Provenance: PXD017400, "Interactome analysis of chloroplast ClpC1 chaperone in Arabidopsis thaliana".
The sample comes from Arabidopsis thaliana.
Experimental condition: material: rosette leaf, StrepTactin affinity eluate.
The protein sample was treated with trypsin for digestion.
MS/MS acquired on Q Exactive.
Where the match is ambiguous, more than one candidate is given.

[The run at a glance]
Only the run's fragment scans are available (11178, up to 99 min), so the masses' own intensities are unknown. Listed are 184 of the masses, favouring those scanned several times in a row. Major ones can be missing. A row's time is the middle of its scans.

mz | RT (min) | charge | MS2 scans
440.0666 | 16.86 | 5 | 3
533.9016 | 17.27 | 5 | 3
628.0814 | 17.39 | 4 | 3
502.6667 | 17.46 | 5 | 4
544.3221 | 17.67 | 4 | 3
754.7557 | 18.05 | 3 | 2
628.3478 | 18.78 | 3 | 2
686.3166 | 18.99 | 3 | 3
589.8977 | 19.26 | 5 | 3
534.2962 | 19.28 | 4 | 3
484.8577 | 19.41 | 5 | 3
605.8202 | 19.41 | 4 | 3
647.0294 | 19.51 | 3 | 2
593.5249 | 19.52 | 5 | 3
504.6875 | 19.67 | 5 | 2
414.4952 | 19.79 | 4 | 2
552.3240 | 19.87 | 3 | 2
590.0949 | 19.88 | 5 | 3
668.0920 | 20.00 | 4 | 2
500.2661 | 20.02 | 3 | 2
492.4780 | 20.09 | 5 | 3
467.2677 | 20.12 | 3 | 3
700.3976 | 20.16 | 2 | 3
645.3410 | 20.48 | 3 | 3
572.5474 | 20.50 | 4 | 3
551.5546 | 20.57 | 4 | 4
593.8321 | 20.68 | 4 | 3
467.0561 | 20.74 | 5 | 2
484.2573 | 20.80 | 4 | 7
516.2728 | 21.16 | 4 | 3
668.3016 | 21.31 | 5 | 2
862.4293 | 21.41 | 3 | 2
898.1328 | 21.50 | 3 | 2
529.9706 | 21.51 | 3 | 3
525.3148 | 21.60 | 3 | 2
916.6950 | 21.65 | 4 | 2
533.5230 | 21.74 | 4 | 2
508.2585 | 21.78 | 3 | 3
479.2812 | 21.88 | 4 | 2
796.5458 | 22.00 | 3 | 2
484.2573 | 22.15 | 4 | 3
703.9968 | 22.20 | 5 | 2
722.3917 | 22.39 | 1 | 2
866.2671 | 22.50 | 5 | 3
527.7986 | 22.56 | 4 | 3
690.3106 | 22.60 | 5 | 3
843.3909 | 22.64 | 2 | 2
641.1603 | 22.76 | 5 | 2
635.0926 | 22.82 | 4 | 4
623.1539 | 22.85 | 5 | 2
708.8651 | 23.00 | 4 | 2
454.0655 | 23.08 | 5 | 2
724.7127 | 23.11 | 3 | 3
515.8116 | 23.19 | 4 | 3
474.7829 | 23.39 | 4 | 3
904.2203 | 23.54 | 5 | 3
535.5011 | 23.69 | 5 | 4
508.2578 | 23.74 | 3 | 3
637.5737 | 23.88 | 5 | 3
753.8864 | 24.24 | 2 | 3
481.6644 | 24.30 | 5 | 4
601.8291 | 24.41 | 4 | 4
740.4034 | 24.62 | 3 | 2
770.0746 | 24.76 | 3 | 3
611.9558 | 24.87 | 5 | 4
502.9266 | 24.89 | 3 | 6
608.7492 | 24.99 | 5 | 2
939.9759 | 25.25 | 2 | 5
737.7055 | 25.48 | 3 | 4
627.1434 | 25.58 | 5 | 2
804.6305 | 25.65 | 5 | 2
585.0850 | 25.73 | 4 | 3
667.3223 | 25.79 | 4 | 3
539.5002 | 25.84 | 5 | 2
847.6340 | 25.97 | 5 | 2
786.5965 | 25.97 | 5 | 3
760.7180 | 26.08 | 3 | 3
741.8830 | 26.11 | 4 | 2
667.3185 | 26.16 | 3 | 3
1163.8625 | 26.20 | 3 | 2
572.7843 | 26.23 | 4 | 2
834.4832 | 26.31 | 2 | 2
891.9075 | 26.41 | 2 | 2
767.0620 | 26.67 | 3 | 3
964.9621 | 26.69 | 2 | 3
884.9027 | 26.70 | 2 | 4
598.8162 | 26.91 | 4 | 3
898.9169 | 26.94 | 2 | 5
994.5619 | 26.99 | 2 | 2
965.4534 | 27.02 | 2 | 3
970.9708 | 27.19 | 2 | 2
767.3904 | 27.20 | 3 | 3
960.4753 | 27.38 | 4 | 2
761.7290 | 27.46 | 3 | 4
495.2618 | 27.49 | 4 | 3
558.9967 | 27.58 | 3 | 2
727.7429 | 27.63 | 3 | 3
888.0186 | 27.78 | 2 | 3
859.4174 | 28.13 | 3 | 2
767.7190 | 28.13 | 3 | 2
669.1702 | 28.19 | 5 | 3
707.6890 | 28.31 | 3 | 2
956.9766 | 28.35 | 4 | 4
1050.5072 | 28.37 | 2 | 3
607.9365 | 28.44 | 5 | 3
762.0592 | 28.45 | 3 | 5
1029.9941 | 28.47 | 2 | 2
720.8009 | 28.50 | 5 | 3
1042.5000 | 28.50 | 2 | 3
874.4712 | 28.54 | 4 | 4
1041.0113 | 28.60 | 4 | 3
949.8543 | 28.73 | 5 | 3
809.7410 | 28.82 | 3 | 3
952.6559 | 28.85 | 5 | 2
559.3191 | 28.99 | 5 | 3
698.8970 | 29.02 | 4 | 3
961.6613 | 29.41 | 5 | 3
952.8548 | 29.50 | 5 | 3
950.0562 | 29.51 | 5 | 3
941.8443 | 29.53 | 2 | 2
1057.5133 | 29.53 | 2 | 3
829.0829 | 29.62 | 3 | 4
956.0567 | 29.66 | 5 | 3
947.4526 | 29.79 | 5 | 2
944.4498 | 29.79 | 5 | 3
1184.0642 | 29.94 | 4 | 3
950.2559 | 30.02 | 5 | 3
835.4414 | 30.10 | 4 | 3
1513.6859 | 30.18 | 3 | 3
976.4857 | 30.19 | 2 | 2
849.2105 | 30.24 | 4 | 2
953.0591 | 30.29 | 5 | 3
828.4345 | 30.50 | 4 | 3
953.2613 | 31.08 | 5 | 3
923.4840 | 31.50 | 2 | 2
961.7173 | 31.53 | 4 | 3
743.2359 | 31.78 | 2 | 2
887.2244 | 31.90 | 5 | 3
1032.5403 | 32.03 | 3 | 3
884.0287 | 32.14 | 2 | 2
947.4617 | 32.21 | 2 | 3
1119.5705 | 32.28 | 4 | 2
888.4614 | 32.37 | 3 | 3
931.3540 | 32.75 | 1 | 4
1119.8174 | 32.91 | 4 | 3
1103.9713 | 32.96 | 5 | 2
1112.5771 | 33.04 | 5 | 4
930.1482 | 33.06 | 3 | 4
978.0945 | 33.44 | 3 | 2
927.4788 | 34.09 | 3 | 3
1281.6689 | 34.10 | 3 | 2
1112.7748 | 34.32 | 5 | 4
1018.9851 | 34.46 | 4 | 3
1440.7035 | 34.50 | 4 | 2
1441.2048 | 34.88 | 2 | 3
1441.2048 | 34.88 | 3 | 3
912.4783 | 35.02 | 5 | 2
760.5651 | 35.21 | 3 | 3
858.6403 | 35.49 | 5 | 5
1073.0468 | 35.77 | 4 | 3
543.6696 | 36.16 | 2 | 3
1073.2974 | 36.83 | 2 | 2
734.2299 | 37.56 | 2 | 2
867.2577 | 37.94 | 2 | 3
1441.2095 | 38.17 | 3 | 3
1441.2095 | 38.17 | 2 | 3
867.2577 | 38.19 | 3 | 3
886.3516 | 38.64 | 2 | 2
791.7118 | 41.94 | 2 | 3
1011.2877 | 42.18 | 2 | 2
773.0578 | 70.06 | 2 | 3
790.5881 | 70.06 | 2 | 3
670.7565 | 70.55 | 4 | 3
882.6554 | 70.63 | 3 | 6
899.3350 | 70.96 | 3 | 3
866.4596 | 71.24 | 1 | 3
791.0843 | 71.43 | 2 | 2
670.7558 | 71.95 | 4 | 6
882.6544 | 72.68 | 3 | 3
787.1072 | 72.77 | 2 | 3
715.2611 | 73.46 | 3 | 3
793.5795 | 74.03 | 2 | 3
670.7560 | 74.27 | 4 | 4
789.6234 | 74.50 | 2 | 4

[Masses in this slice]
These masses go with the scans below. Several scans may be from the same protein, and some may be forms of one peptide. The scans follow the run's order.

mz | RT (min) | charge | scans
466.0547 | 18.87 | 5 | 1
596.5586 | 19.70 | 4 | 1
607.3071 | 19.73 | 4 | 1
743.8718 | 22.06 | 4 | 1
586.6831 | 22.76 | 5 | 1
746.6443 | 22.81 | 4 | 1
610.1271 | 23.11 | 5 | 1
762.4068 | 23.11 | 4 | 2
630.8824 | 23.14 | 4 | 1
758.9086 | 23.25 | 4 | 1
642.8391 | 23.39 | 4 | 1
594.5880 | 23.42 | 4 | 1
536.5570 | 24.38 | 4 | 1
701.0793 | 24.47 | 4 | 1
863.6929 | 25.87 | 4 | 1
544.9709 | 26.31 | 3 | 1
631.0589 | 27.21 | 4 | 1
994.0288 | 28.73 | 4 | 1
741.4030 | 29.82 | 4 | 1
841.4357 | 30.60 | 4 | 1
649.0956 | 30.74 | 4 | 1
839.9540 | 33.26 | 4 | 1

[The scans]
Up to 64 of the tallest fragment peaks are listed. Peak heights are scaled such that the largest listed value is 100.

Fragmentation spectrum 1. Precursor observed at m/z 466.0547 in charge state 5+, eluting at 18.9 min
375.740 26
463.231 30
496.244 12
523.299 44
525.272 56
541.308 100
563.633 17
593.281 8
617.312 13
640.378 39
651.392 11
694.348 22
Fragment ions:
375.740,y(6)^2
463.231,y(11)^3
523.299,y(4)
525.272,y(13)^3
541.308,b(5)
617.312,y(10)-NH3^2
640.378,b(6)
651.392,y(5)
694.348,y(11)^2
Best hit: VRLGDVISVHQC(+57.02)PDVKYGKR 0.90
From: Cell division control protein 48 homolog A (CDC48A, P54609) (or a close relative)

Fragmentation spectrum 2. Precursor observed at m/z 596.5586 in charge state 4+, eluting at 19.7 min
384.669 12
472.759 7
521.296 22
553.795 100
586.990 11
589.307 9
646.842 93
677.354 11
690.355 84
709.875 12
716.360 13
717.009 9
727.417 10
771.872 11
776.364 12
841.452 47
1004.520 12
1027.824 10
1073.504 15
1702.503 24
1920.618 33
Fragment ions:
472.759,y(8)-H2O^2
553.795,y(10)^2
646.842,y(11)^2
690.355,y(12)^2
727.417,b(7)
771.872,y(13)^2
841.452,b(8)
1004.520,b(9)
Best hit: ALRLDTGNYSWGSEATTRKTR 0.90
From: Small ribosomal subunit protein eS8z (RPS8A, Q93VG5)

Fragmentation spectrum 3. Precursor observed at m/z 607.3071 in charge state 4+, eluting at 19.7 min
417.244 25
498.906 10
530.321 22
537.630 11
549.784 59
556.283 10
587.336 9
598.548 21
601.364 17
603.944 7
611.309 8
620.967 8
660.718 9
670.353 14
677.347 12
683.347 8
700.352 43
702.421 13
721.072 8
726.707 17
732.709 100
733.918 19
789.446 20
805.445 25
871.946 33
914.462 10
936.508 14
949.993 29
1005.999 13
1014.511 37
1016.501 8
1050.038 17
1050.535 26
Fragment ions:
417.244,y(3)
530.321,y(4)
549.784,y(20)^4
601.364,y(5)
700.352,y(19)^3
702.421,y(6)
732.709,y(20)^3
789.446,y(7)
805.445,y(14)^2
936.508,y(8)
949.993,y(17)^2
1005.999,y(18)-NH3^2
1014.511,y(18)^2
1050.038,y(19)^2
1050.535,y(19)^2 13C
Best hit: (+42.01)-STPAESSDSKSKKDFSTAILER 0.99
From: Cell division control protein 48 homolog A (CDC48A, P54609)

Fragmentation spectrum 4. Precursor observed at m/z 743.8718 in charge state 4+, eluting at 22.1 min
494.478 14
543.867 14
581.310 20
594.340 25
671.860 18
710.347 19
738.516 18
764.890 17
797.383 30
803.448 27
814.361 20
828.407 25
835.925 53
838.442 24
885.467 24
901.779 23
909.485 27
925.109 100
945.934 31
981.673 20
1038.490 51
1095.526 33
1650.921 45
Fragment ions:
581.310,y(5)
710.347,y(6)
838.442,y(7)
909.485,y(8)
925.109,y(26)^3
945.934,y(17)^2
1038.490,y(19)^2
Best hit: AKANSLAQLGKYTGEGESEEAKEGMFVK 0.90
From: Fructose-bisphosphate aldolase 2, chloroplastic (FBA2, Q944G9) (or a close relative)

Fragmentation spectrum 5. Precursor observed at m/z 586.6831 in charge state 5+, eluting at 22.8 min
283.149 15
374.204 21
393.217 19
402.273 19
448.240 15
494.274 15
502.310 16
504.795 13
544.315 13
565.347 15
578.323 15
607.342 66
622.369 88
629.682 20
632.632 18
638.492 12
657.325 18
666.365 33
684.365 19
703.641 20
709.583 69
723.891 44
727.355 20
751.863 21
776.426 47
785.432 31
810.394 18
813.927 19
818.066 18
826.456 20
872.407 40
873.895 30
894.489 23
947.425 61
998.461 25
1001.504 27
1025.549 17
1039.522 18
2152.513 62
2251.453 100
Fragment ions:
393.217,y(6)^2
565.347,y(4)
622.369,y(5)
751.863,y(12)^2
785.432,y(6)
873.895,y(14)^2
947.425,y(15)^2
1001.504,y(8)
Best hit: PAFYGGKLTTFEDDEKESEYGYVRK 0.90
From: V-type proton ATPase catalytic subunit A (VHA-A, O23654)

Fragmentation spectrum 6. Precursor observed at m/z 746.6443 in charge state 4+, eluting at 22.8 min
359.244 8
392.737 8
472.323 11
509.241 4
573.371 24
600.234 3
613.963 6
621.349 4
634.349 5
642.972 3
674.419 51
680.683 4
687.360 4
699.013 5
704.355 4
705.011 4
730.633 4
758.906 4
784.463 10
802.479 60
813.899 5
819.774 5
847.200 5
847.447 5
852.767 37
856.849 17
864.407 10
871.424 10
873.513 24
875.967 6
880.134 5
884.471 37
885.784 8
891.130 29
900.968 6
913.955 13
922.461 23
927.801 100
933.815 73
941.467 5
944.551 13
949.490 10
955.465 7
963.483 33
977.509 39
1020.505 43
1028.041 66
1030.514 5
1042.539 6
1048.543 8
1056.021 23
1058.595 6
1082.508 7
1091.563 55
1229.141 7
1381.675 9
Fragment ions:
359.244,y(3)
392.737,y(7)-H2O^2
472.323,y(4)
573.371,y(5)
674.419,y(6)
680.683,b(18)^3
704.355,b(19)^3
784.463,y(7)-H2O
802.479,y(7)
847.447,y(16)-NH3^2
873.513,y(8)
875.967,y(17)-NH3^2
884.471,y(17)^2
891.130,y(24)^3
913.955,b(16)^2
933.815,y(25)^3
944.551,y(9)
963.483,b(17)^2
977.509,y(18)^2
1020.505,b(18)^2
1028.041,y(19)^2
1056.021,b(19)^2
1058.595,y(10)
Best hit: ALQNTC(+57.02)LKTWGGRPENVNAAQTTLLAR 0.99
From: Fructose-bisphosphate aldolase 2, chloroplastic (FBA2, Q944G9)

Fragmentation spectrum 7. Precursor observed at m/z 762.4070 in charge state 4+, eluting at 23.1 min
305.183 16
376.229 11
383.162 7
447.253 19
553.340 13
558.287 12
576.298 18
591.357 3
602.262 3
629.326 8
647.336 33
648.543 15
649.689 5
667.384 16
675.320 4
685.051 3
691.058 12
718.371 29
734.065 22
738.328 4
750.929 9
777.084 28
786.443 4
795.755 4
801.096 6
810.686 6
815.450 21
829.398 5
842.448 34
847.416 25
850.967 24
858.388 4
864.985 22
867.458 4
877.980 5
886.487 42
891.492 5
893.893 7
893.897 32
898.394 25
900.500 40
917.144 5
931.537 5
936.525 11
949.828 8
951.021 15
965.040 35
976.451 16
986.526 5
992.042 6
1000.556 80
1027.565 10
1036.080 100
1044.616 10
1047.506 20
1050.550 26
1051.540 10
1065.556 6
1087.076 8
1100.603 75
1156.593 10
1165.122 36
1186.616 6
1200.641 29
Fragment ions:
305.183,y(3)
447.253,y(5)
553.340,b(5)
558.287,y(6)-H2O
576.298,y(6)
629.326,y(7)-H2O
647.336,y(7)
667.384,b(18)^3
691.058,b(19)^3
718.371,y(8)
734.065,b(20)^3
777.084,b(21)^3
829.398,y(9)-H2O
847.416,y(9)
867.458,b(24)^3
931.537,b(9)
965.040,b(17)^2
976.451,y(10)
986.526,b(28)^3
992.042,b(18)-NH3^2
1000.556,b(18)^2
1027.565,b(19)-NH3^2
1036.080,b(19)^2
1044.616,b(10)
1047.506,y(11)
1100.603,b(20)^2
1156.593,b(21)-NH3^2
1165.122,b(21)^2
1200.641,b(22)^2
Best hit: SIVPRPPPSLKKLQEEEAAEEAAEAAKSA 0.90
From: Large ribosomal subunit protein uL29c (RPL29, Q9FJP3)

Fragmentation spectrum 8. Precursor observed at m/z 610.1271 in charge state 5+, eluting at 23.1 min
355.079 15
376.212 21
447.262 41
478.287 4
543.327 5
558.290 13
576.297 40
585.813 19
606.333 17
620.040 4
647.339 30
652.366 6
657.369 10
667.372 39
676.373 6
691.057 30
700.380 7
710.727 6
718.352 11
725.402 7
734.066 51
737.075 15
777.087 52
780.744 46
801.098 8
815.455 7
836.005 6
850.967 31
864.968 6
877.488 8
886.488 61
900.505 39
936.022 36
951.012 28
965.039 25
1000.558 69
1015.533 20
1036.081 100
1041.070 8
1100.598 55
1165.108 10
Same neutral mass as scan 7, in a different charge state and at about the same time. Recurring here: that scan's b(19)^3, b(20)^2, b(20)^3, b(21)^2, b(21)^3, y(5), y(6) and y(7).
Fragment ions:
376.212,y(4)
447.262,y(5)
558.290,y(6)-H2O
576.297,y(6)
647.339,y(7)
667.372,b(18)^3
691.057,b(19)^3
734.066,b(20)^3
777.087,b(21)^3
836.005,b(15)^2
900.505,b(16)^2
965.039,b(17)^2
1000.558,b(18)^2
1036.081,b(19)^2
1100.598,b(20)^2
1165.108,b(21)^2
Best hit: SIVPRPPPSLKKLQEEEAAEEAAEAAKSA 0.90
From: Large ribosomal subunit protein uL29c (RPL29, Q9FJP3)

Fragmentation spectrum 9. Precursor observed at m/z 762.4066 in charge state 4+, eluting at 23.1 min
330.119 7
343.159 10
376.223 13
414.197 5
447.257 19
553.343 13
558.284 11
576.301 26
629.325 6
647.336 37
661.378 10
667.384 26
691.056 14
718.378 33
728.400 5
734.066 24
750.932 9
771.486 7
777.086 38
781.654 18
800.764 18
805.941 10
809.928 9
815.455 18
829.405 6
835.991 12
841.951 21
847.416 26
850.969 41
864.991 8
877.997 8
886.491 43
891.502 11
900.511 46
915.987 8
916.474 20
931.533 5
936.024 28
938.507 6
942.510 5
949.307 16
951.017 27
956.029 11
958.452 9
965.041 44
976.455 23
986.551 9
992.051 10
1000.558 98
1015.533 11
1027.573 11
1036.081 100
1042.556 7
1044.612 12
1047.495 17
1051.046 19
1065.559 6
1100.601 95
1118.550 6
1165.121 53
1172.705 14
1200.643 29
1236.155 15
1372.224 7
Same precursor as scan 7 and at about the same time. The peaks in common include scan 7's b(22)^2, y(5), y(6), y(7), y(8), y(9), y(10) and y(11).
Fragment ions:
343.159,internal AAEA
376.223,y(4)
447.257,y(5)
553.343,b(5)
558.284,y(6)-H2O
576.301,y(6)
629.325,y(7)-H2O
647.336,y(7)
667.384,b(18)^3
691.056,b(19)^3
718.378,y(8)
734.066,b(20)^3
771.486,b(14)^2
777.086,b(21)^3
800.764,b(22)^3
829.405,y(9)-H2O
835.991,b(15)^2
847.416,y(9)
891.502,b(16)-H2O^2
900.511,b(16)^2
916.474,y(26)^3
931.533,b(9)
956.029,b(17)-H2O^2
958.452,y(10)-H2O
965.041,b(17)^2
976.455,y(10)
992.051,b(18)-NH3^2
1000.558,b(18)^2
1027.573,b(10)-NH3
1036.081,b(19)^2
1044.612,b(10)
1047.495,y(11)
1100.601,b(20)^2
1118.550,y(12)
1165.121,b(21)^2
1172.705,b(11)
1200.643,b(22)^2
1236.155,b(23)^2
Best hit: SIVPRPPPSLKKLQEEEAAEEAAEAAKSA 0.99
From: Large ribosomal subunit protein uL29c (RPL29, Q9FJP3)

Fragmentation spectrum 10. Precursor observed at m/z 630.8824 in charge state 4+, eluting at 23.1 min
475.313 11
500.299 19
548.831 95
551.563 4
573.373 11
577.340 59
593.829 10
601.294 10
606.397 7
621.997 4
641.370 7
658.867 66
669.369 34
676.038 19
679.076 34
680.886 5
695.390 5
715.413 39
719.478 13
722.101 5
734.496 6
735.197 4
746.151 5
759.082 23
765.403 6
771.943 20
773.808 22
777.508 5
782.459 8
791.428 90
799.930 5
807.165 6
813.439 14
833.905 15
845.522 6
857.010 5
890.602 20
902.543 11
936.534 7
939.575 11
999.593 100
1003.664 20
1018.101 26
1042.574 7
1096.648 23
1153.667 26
Fragment ions:
500.299,y(10)^2
548.831,y(11)^2
573.373,y(5)
577.340,y(12)^2
606.397,internal PPKGIL
658.867,y(13)^2
679.076,y(20)^3
715.413,y(14)^2
771.943,y(15)^2
773.808,y(23)^3
782.459,b(24)^3
845.522,y(8)
857.010,y(17)^2
902.543,y(9)
999.593,y(10)
1018.101,y(20)^2
1096.648,y(11)
1153.667,y(12)
Best hit: SIGVKPPKGILLYGPPGSGKTLIAR picked at isotope +1 0.99
From: Cell division control protein 48 homolog A (CDC48A, P54609) (or a close relative)

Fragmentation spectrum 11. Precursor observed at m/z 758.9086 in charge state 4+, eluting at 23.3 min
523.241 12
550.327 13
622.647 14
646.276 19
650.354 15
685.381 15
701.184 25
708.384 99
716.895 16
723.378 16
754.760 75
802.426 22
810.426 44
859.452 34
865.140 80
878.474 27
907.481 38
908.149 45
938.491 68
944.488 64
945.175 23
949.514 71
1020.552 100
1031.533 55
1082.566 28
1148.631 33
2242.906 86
Fragment ions:
550.327,y(4)
810.426,y(14)^2
878.474,y(7)
907.481,y(24)^3
938.491,y(17)^2
949.514,y(8)
1020.552,y(9)
1031.533,y(18)^2
1148.631,y(10)
Best hit: ALQQSTLKTWAGKEENVKAAQEALYVR 0.90
From: Fructose-bisphosphate aldolase 8, cytosolic (FBA8, Q9LF98)

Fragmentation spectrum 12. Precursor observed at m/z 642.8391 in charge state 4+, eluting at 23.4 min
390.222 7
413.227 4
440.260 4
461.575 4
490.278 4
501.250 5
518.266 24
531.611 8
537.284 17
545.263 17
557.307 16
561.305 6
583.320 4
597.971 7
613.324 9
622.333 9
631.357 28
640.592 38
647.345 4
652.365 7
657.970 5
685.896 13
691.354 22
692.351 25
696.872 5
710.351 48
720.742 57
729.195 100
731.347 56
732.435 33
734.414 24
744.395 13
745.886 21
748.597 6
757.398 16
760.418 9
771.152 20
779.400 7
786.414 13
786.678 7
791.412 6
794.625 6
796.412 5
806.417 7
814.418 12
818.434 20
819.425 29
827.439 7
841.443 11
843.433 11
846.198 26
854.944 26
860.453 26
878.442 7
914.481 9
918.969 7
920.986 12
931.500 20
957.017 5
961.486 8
Fragment ions:
501.250,y(4)-NH3
518.266,y(4)
545.263,b(5)
631.357,y(5)
745.886,b(13)^2
819.425,b(14)^2
843.433,y(7)-NH3
854.944,b(15)^2
860.453,y(7)
914.481,y(8)-NH3
918.969,b(16)^2
931.500,y(8)
Best hit: RSVSDADIRKYQAFAQTLQQSR 0.90
From: Cell division control protein 48 homolog A (CDC48A, P54609) (or a close relative)

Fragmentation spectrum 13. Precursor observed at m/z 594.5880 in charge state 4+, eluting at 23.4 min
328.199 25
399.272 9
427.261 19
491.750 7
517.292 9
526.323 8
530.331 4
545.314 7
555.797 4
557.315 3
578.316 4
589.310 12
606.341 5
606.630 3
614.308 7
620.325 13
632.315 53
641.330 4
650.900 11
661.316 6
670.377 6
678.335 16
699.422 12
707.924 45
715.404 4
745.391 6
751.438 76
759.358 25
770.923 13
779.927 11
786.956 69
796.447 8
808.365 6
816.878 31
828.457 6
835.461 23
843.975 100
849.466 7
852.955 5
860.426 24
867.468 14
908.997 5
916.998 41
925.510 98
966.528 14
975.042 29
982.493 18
Fragment ions:
526.323,b(5)
650.900,y(11)^2
707.924,y(12)^2
751.438,y(13)^2
786.956,y(14)^2
835.461,y(15)-NH3^2
843.975,y(15)^2
916.998,y(16)-NH3^2
925.510,y(16)^2
966.528,y(17)-NH3^2
975.042,y(17)^2
Best hit: VLDVVYNASNNELVRTKTLVK 0.90
From: Small ribosomal subunit protein eS8z (RPS8A, Q93VG5)

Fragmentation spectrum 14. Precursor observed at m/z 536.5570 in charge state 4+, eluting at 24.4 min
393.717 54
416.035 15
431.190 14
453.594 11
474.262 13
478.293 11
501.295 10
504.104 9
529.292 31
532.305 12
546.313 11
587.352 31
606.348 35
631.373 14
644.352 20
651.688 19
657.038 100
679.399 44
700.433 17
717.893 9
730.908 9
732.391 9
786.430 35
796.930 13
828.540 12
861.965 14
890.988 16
Fragment ions:
393.717,b(7)^2
431.190,internal PGEF
474.262,y(4)
501.295,a(5)
529.292,b(5)
532.305,precursor-NH3^4
587.352,y(5)
679.399,y(12)^2
700.433,y(6)
786.430,b(7)
828.540,y(7)
890.988,b(16)-NH3^2
Best hit: GMRLAKEPGEFVKLLQQAK 0.90
From: Biotin carboxylase, chloroplastic (CAC2, O04983)

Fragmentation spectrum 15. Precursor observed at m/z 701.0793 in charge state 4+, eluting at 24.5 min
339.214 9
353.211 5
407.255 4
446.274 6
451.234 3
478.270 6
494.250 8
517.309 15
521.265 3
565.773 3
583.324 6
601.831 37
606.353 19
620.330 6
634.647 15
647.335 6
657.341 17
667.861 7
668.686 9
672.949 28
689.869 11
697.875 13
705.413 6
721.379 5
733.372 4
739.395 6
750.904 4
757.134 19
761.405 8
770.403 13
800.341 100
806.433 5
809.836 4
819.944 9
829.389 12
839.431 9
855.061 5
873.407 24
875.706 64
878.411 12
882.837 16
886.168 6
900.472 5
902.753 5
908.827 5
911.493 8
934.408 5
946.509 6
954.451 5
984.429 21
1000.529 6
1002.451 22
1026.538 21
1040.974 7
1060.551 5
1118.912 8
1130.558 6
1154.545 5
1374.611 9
Relative to scan 5, the neutral mass is about 128.09 Da lighter. Moved by the same mass, divided by the ion's charge: scan 5's y(6) to 657.341 (y(5) here), y(8) to 873.407 (y(7) here), y(14)^2 to 809.836 (y(13)^2 here).
Fragment ions:
565.773,y(9)^2
657.341,y(5)
721.379,b(7)
809.836,y(13)^2
829.389,y(21)^3
873.407,y(7)
878.411,y(22)^3
984.429,y(16)^2
1002.451,y(8)
1040.974,y(17)^2
1130.558,y(9)
1374.611,y(11)
Best hit: PAFYGGKLTTFEDDEKESEYGYVR 0.90
From: V-type proton ATPase catalytic subunit A (VHA-A, O23654)

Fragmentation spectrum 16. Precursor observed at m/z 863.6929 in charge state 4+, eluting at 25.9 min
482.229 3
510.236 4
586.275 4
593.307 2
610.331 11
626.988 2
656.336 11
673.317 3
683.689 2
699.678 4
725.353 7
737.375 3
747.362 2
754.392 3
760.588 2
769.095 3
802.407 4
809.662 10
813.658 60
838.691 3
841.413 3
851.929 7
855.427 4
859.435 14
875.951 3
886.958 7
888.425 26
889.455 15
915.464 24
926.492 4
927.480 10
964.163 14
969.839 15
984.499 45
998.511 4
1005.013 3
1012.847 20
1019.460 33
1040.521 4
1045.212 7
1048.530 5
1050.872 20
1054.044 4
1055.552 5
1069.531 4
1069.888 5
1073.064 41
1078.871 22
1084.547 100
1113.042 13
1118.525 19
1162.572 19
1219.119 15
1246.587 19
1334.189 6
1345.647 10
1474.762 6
Fragment ions:
482.229,y(4)
510.236,y(8)^2
593.307,y(5)-NH3
610.331,y(5)
656.336,y(17)^3
673.317,b(6)
725.353,y(6)
737.375,y(12)^2
859.435,precursor-NH3^4
875.951,b(16)^2
886.958,y(15)^2
888.425,y(7)
889.455,y(23)^3
915.464,y(16)^2
969.839,y(25)^3
998.511,b(9)-NH3
1012.847,y(26)^3
1019.460,y(8)
1045.212,b(27)^3
1048.530,y(18)^2
1050.872,y(27)^3
1054.044,b(19)^2
1084.547,y(28)^3
1113.042,y(19)^2
1118.525,y(9)
1162.572,y(20)^2
1219.119,y(21)^2
1246.587,y(10)
1345.647,y(11)
Best hit: TVTNEQLTKLVEEHGAVEKVQVMYDKYSGR 0.99
From: Small ribosomal subunit protein cS22 (PSRP2, Q8VYM4)

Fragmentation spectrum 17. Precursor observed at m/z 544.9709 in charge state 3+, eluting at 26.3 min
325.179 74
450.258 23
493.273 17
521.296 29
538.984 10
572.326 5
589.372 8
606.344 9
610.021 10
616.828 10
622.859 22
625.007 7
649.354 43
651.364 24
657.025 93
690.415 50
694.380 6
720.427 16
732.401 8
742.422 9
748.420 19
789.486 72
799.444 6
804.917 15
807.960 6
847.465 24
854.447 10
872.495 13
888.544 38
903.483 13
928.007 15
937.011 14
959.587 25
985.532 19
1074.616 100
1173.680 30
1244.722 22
Fragment ions:
589.372,y(5)
622.859,y(12)^2
690.415,y(6)
789.486,y(7)
888.544,y(8)
959.587,y(9)
1074.616,y(10)
1173.680,y(11)
1244.722,y(12)
Best hit: GISMAVDAVVTNLKSK 0.99
From: Chaperonin CPN60, mitochondrial (CPN60, P29197)

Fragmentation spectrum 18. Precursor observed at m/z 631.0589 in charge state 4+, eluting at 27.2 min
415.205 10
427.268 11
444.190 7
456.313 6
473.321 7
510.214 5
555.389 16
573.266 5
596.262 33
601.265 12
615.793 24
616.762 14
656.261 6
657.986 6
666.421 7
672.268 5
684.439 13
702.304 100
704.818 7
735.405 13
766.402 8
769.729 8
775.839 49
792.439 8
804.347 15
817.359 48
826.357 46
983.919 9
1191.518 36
Fragment ions:
456.313,y(4)
555.389,y(5)
596.262,b(11)^2
601.265,b(6)
666.421,y(6)-H2O
684.439,y(6)
702.304,b(13)^2
775.839,b(14)^2
817.359,b(15)-H2O^2
826.357,b(15)^2
983.919,b(17)^2
1191.518,b(11)
Best hit: TAAYGHFGRDDPDFTWEVVKPL 0.90
From: S-adenosylmethionine synthase 3 (METK3, Q9SJL8) (or a close relative)

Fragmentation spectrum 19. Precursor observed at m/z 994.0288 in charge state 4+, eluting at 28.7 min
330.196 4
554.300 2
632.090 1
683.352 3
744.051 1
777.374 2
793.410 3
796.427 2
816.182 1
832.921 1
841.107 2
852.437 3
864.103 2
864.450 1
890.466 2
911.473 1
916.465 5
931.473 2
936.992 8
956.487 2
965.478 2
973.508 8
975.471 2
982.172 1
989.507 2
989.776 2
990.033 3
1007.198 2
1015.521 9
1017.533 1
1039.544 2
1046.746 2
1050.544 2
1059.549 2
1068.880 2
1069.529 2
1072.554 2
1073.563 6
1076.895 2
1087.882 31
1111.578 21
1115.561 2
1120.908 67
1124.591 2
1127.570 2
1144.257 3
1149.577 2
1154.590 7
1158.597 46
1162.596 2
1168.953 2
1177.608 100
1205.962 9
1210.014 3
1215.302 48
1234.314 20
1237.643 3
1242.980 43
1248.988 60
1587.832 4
Fragment ions:
554.300,b(5)
683.352,b(6)
796.427,b(7)
841.107,y(26)^3
852.437,b(16)^2
864.103,b(25)^3
973.508,b(18)^2
989.507,precursor-H2O^4
989.776,precursor-NH3^4
990.033,precursor-NH3^4 13C
1015.521,b(30)^3
1039.544,b(9)
1068.880,b(31)^3
1073.563,b(20)^2
1087.882,b(32)^3
1115.561,b(21)-NH3^2
1120.908,b(33)^3
1154.590,b(10)
1158.597,b(34)^3
1177.608,b(35)^3
1215.302,b(36)^3
1248.988,b(37)^3
Best hit: AFVVHELKDDLGKGGHELSLTTGNAGGRLAC(+57.02)GVIGLTPL 0.90
From: Superoxide dismutase [Cu-Zn] 2, chloroplastic (CSD2, O78310)

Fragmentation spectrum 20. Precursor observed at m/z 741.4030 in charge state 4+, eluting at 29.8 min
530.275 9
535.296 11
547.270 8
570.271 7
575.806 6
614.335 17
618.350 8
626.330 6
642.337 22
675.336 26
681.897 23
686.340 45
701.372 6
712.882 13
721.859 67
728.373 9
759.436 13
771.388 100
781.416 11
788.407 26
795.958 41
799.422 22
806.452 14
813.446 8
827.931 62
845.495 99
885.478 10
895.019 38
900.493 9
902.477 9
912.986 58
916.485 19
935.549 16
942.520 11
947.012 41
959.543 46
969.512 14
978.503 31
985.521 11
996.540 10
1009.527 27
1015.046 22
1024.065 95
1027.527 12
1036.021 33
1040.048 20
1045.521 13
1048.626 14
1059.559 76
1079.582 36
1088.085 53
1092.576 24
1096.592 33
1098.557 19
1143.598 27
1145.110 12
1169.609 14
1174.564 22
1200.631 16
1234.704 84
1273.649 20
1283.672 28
Fragment ions:
547.270,b(5)
675.336,b(6)
681.897,y(11)^2
771.388,b(7)-NH3
788.407,b(7)
795.958,y(13)^2
845.495,y(14)^2
895.019,y(15)^2
916.485,b(8)
935.549,y(7)
959.543,y(16)^2
1015.046,y(17)-H2O^2
1024.065,y(17)^2
1045.521,b(9)
1048.626,y(8)
1079.582,y(18)-NH3^2
1088.085,y(18)^2
1174.564,b(10)
1234.704,y(10)
1273.649,b(11)
Best hit: SKTTEQLQEEVVDLKGELFMLRLQK 0.99
From: Large ribosomal subunit protein uL29c (RPL29, Q9FJP3)

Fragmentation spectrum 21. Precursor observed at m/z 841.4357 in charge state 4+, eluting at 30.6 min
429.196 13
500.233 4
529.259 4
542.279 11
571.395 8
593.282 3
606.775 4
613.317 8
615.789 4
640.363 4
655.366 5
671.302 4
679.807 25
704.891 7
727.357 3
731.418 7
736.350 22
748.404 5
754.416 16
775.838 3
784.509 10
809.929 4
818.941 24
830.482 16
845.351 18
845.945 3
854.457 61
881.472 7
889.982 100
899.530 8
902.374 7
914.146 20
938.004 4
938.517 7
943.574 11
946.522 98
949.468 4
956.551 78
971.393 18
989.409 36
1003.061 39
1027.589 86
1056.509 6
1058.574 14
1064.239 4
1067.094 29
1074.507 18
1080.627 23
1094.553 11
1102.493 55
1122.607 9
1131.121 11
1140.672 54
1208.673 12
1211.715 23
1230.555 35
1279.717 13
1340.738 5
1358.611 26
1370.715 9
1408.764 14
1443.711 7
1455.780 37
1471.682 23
Fragment ions:
429.196,internal AEVE
606.775,b(11)-H2O^2
615.789,b(11)^2
640.363,y(12)^2
671.302,b(12)-NH3^2
679.807,b(12)^2
704.891,y(13)^2
727.357,b(13)-H2O^2
731.418,y(7)
736.350,b(13)^2
754.416,y(14)^2
809.929,y(15)-H2O^2
818.941,y(15)^2
830.482,y(8)
845.351,b(7)
845.945,y(16)-NH3^2
854.457,y(16)^2
881.472,y(17)-NH3^2
889.982,y(17)^2
902.374,b(8)
938.004,y(18)-NH3^2
943.574,y(9)
946.522,y(18)^2
971.393,b(9)-H2O
989.409,b(9)
1003.061,y(19)^2
1058.574,y(20)-NH3^2
1067.094,y(20)^2
1080.627,y(10)
1102.493,b(10)
1122.607,y(21)-NH3^2
1131.121,y(21)^2
1208.673,y(11)
1230.555,b(11)
1279.717,y(12)
1358.611,b(12)
1408.764,y(13)
1471.682,b(13)
Best hit: (+42.01)-MESNRGQGSIQQLLAAEVEAQHIVNAARTAK 0.99
From: V-type proton ATPase subunit G1 (VHA-G1, O82628)

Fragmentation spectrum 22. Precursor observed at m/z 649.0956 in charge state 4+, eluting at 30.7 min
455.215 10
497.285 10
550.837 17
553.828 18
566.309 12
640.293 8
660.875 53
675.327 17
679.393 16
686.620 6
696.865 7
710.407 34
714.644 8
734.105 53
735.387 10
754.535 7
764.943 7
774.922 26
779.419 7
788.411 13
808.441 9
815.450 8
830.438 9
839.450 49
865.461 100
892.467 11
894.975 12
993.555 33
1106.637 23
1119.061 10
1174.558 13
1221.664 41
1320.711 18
Against scan 20, the neutral mass is about 369.23 Da lighter. Shared peaks include that scan's b(6), b(7) and b(10). Shifted by that mass, divided by the ion's charge: scan 20's y(7) to 566.309 (y(4) here), y(8) to 679.393 (y(5) here), y(10) to 865.461 (y(7) here), y(11)^2 to 497.285 (y(8)^2 here), y(14)^2 to 660.875 (y(11)^2 here).
Fragment ions:
497.285,y(8)^2
553.828,y(9)^2
566.309,y(4)
660.875,y(11)^2
675.327,b(6)
679.393,y(5)
710.407,y(12)^2
774.922,y(13)^2
788.411,b(7)
808.441,y(6)
830.438,y(14)-H2O^2
839.450,y(14)^2
865.461,y(7)
894.975,y(15)-NH3^2
993.555,y(8)
1106.637,y(9)
1174.558,b(10)
1221.664,y(10)
1320.711,y(11)
Best hit: SKTTEQLQEEVVDLKGELFMLR 0.99
From: Large ribosomal subunit protein uL29c (RPL29, Q9FJP3)

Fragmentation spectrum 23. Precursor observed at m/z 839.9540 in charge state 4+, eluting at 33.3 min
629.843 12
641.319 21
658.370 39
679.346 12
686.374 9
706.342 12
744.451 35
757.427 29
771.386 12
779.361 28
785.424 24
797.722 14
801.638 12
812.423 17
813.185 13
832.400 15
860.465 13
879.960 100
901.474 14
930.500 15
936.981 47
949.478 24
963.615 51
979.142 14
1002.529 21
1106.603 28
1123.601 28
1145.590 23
Fragment ions:
629.843,b(11)^2
658.370,y(5)
757.427,y(6)
879.960,y(16)^2
936.981,y(17)^2
949.478,b(8)
1106.603,y(20)^2
1145.590,b(10)
Best hit: LLEMGYKNPVLLLNPLGGFTKADDVPLSWR 0.60
From: ATP sulfurylase 4, chloroplastic (APS4, Q9S7D8), if the peptide is right

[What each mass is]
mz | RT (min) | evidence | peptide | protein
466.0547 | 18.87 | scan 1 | VRLGDVISVHQC(+57.02)PDVKYGKR | CDC48A (or a close relative)
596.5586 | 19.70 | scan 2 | ALRLDTGNYSWGSEATTRKTR | RPS8A
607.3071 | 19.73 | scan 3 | (+42.01)-STPAESSDSKSKKDFSTAILER | CDC48A
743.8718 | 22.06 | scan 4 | AKANSLAQLGKYTGEGESEEAKEGMFVK | FBA2 (or a close relative)
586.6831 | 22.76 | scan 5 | PAFYGGKLTTFEDDEKESEYGYVRK | VHA-A
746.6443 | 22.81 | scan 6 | ALQNTC(+57.02)LKTWGGRPENVNAAQTTLLAR | FBA2
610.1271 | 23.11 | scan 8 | SIVPRPPPSLKKLQEEEAAEEAAEAAKSA | RPL29
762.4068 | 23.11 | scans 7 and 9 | SIVPRPPPSLKKLQEEEAAEEAAEAAKSA | RPL29
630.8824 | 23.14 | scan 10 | SIGVKPPKGILLYGPPGSGKTLIAR picked at isotope +1 | CDC48A (or a close relative)
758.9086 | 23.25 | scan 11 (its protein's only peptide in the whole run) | ALQQSTLKTWAGKEENVKAAQEALYVR | FBA8 (rests on one peptide)
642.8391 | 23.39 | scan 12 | RSVSDADIRKYQAFAQTLQQSR | CDC48A (or a close relative)
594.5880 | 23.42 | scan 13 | VLDVVYNASNNELVRTKTLVK | RPS8A
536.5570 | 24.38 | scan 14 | GMRLAKEPGEFVKLLQQAK | CAC2
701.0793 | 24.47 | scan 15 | PAFYGGKLTTFEDDEKESEYGYVR | VHA-A
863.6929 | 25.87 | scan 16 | TVTNEQLTKLVEEHGAVEKVQVMYDKYSGR | PSRP2
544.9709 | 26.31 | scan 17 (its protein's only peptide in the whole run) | GISMAVDAVVTNLKSK | CPN60 (rests on one peptide)
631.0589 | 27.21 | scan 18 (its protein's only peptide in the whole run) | TAAYGHFGRDDPDFTWEVVKPL | METK3 (or a close relative) (rests on one peptide)
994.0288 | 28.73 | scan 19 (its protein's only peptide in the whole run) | AFVVHELKDDLGKGGHELSLTTGNAGGRLAC(+57.02)GVIGLTPL | CSD2 (rests on one peptide)
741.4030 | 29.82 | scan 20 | SKTTEQLQEEVVDLKGELFMLRLQK | RPL29
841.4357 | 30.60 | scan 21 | (+42.01)-MESNRGQGSIQQLLAAEVEAQHIVNAARTAK | VHA-G1
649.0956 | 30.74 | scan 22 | SKTTEQLQEEVVDLKGELFMLR | RPL29
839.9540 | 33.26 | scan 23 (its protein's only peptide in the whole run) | LLEMGYKNPVLLLNPLGGFTKADDVPLSWR (uncertain) | APS4, if the peptide is right (rests on one peptide)

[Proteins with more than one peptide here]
- Scans 1, 3, 10 and 12: 4 peptides of Cell division control protein 48 homolog A (CDC48A, P54609). These scans cover residues 2-23, 98-117, 235-259 and 749-770 of its 809 residues. 3 of the peptides could also come from a close relative.
- Scans 2 and 13: 2 peptides of Small ribosomal subunit protein eS8z (RPS8A, Q93VG5). These scans cover residues 58-99 of its 222 residues.
- Scans 4 and 6: 2 peptides of Fructose-bisphosphate aldolase 2, chloroplastic (FBA2, Q944G9). These scans cover residues 340-394 of its 398 residues. 1 of the peptides could also come from a close relative.
- Scans 5 and 15: 2 peptides of V-type proton ATPase catalytic subunit A (VHA-A, O23654). These scans cover residues 2-26 of its 623 residues.
- Scans 7, 8, 9, 20 and 22: 3 peptides of Large ribosomal subunit protein uL29c (RPL29, Q9FJP3). These scans cover residues 72-96 and 145-173 of its 173 residues.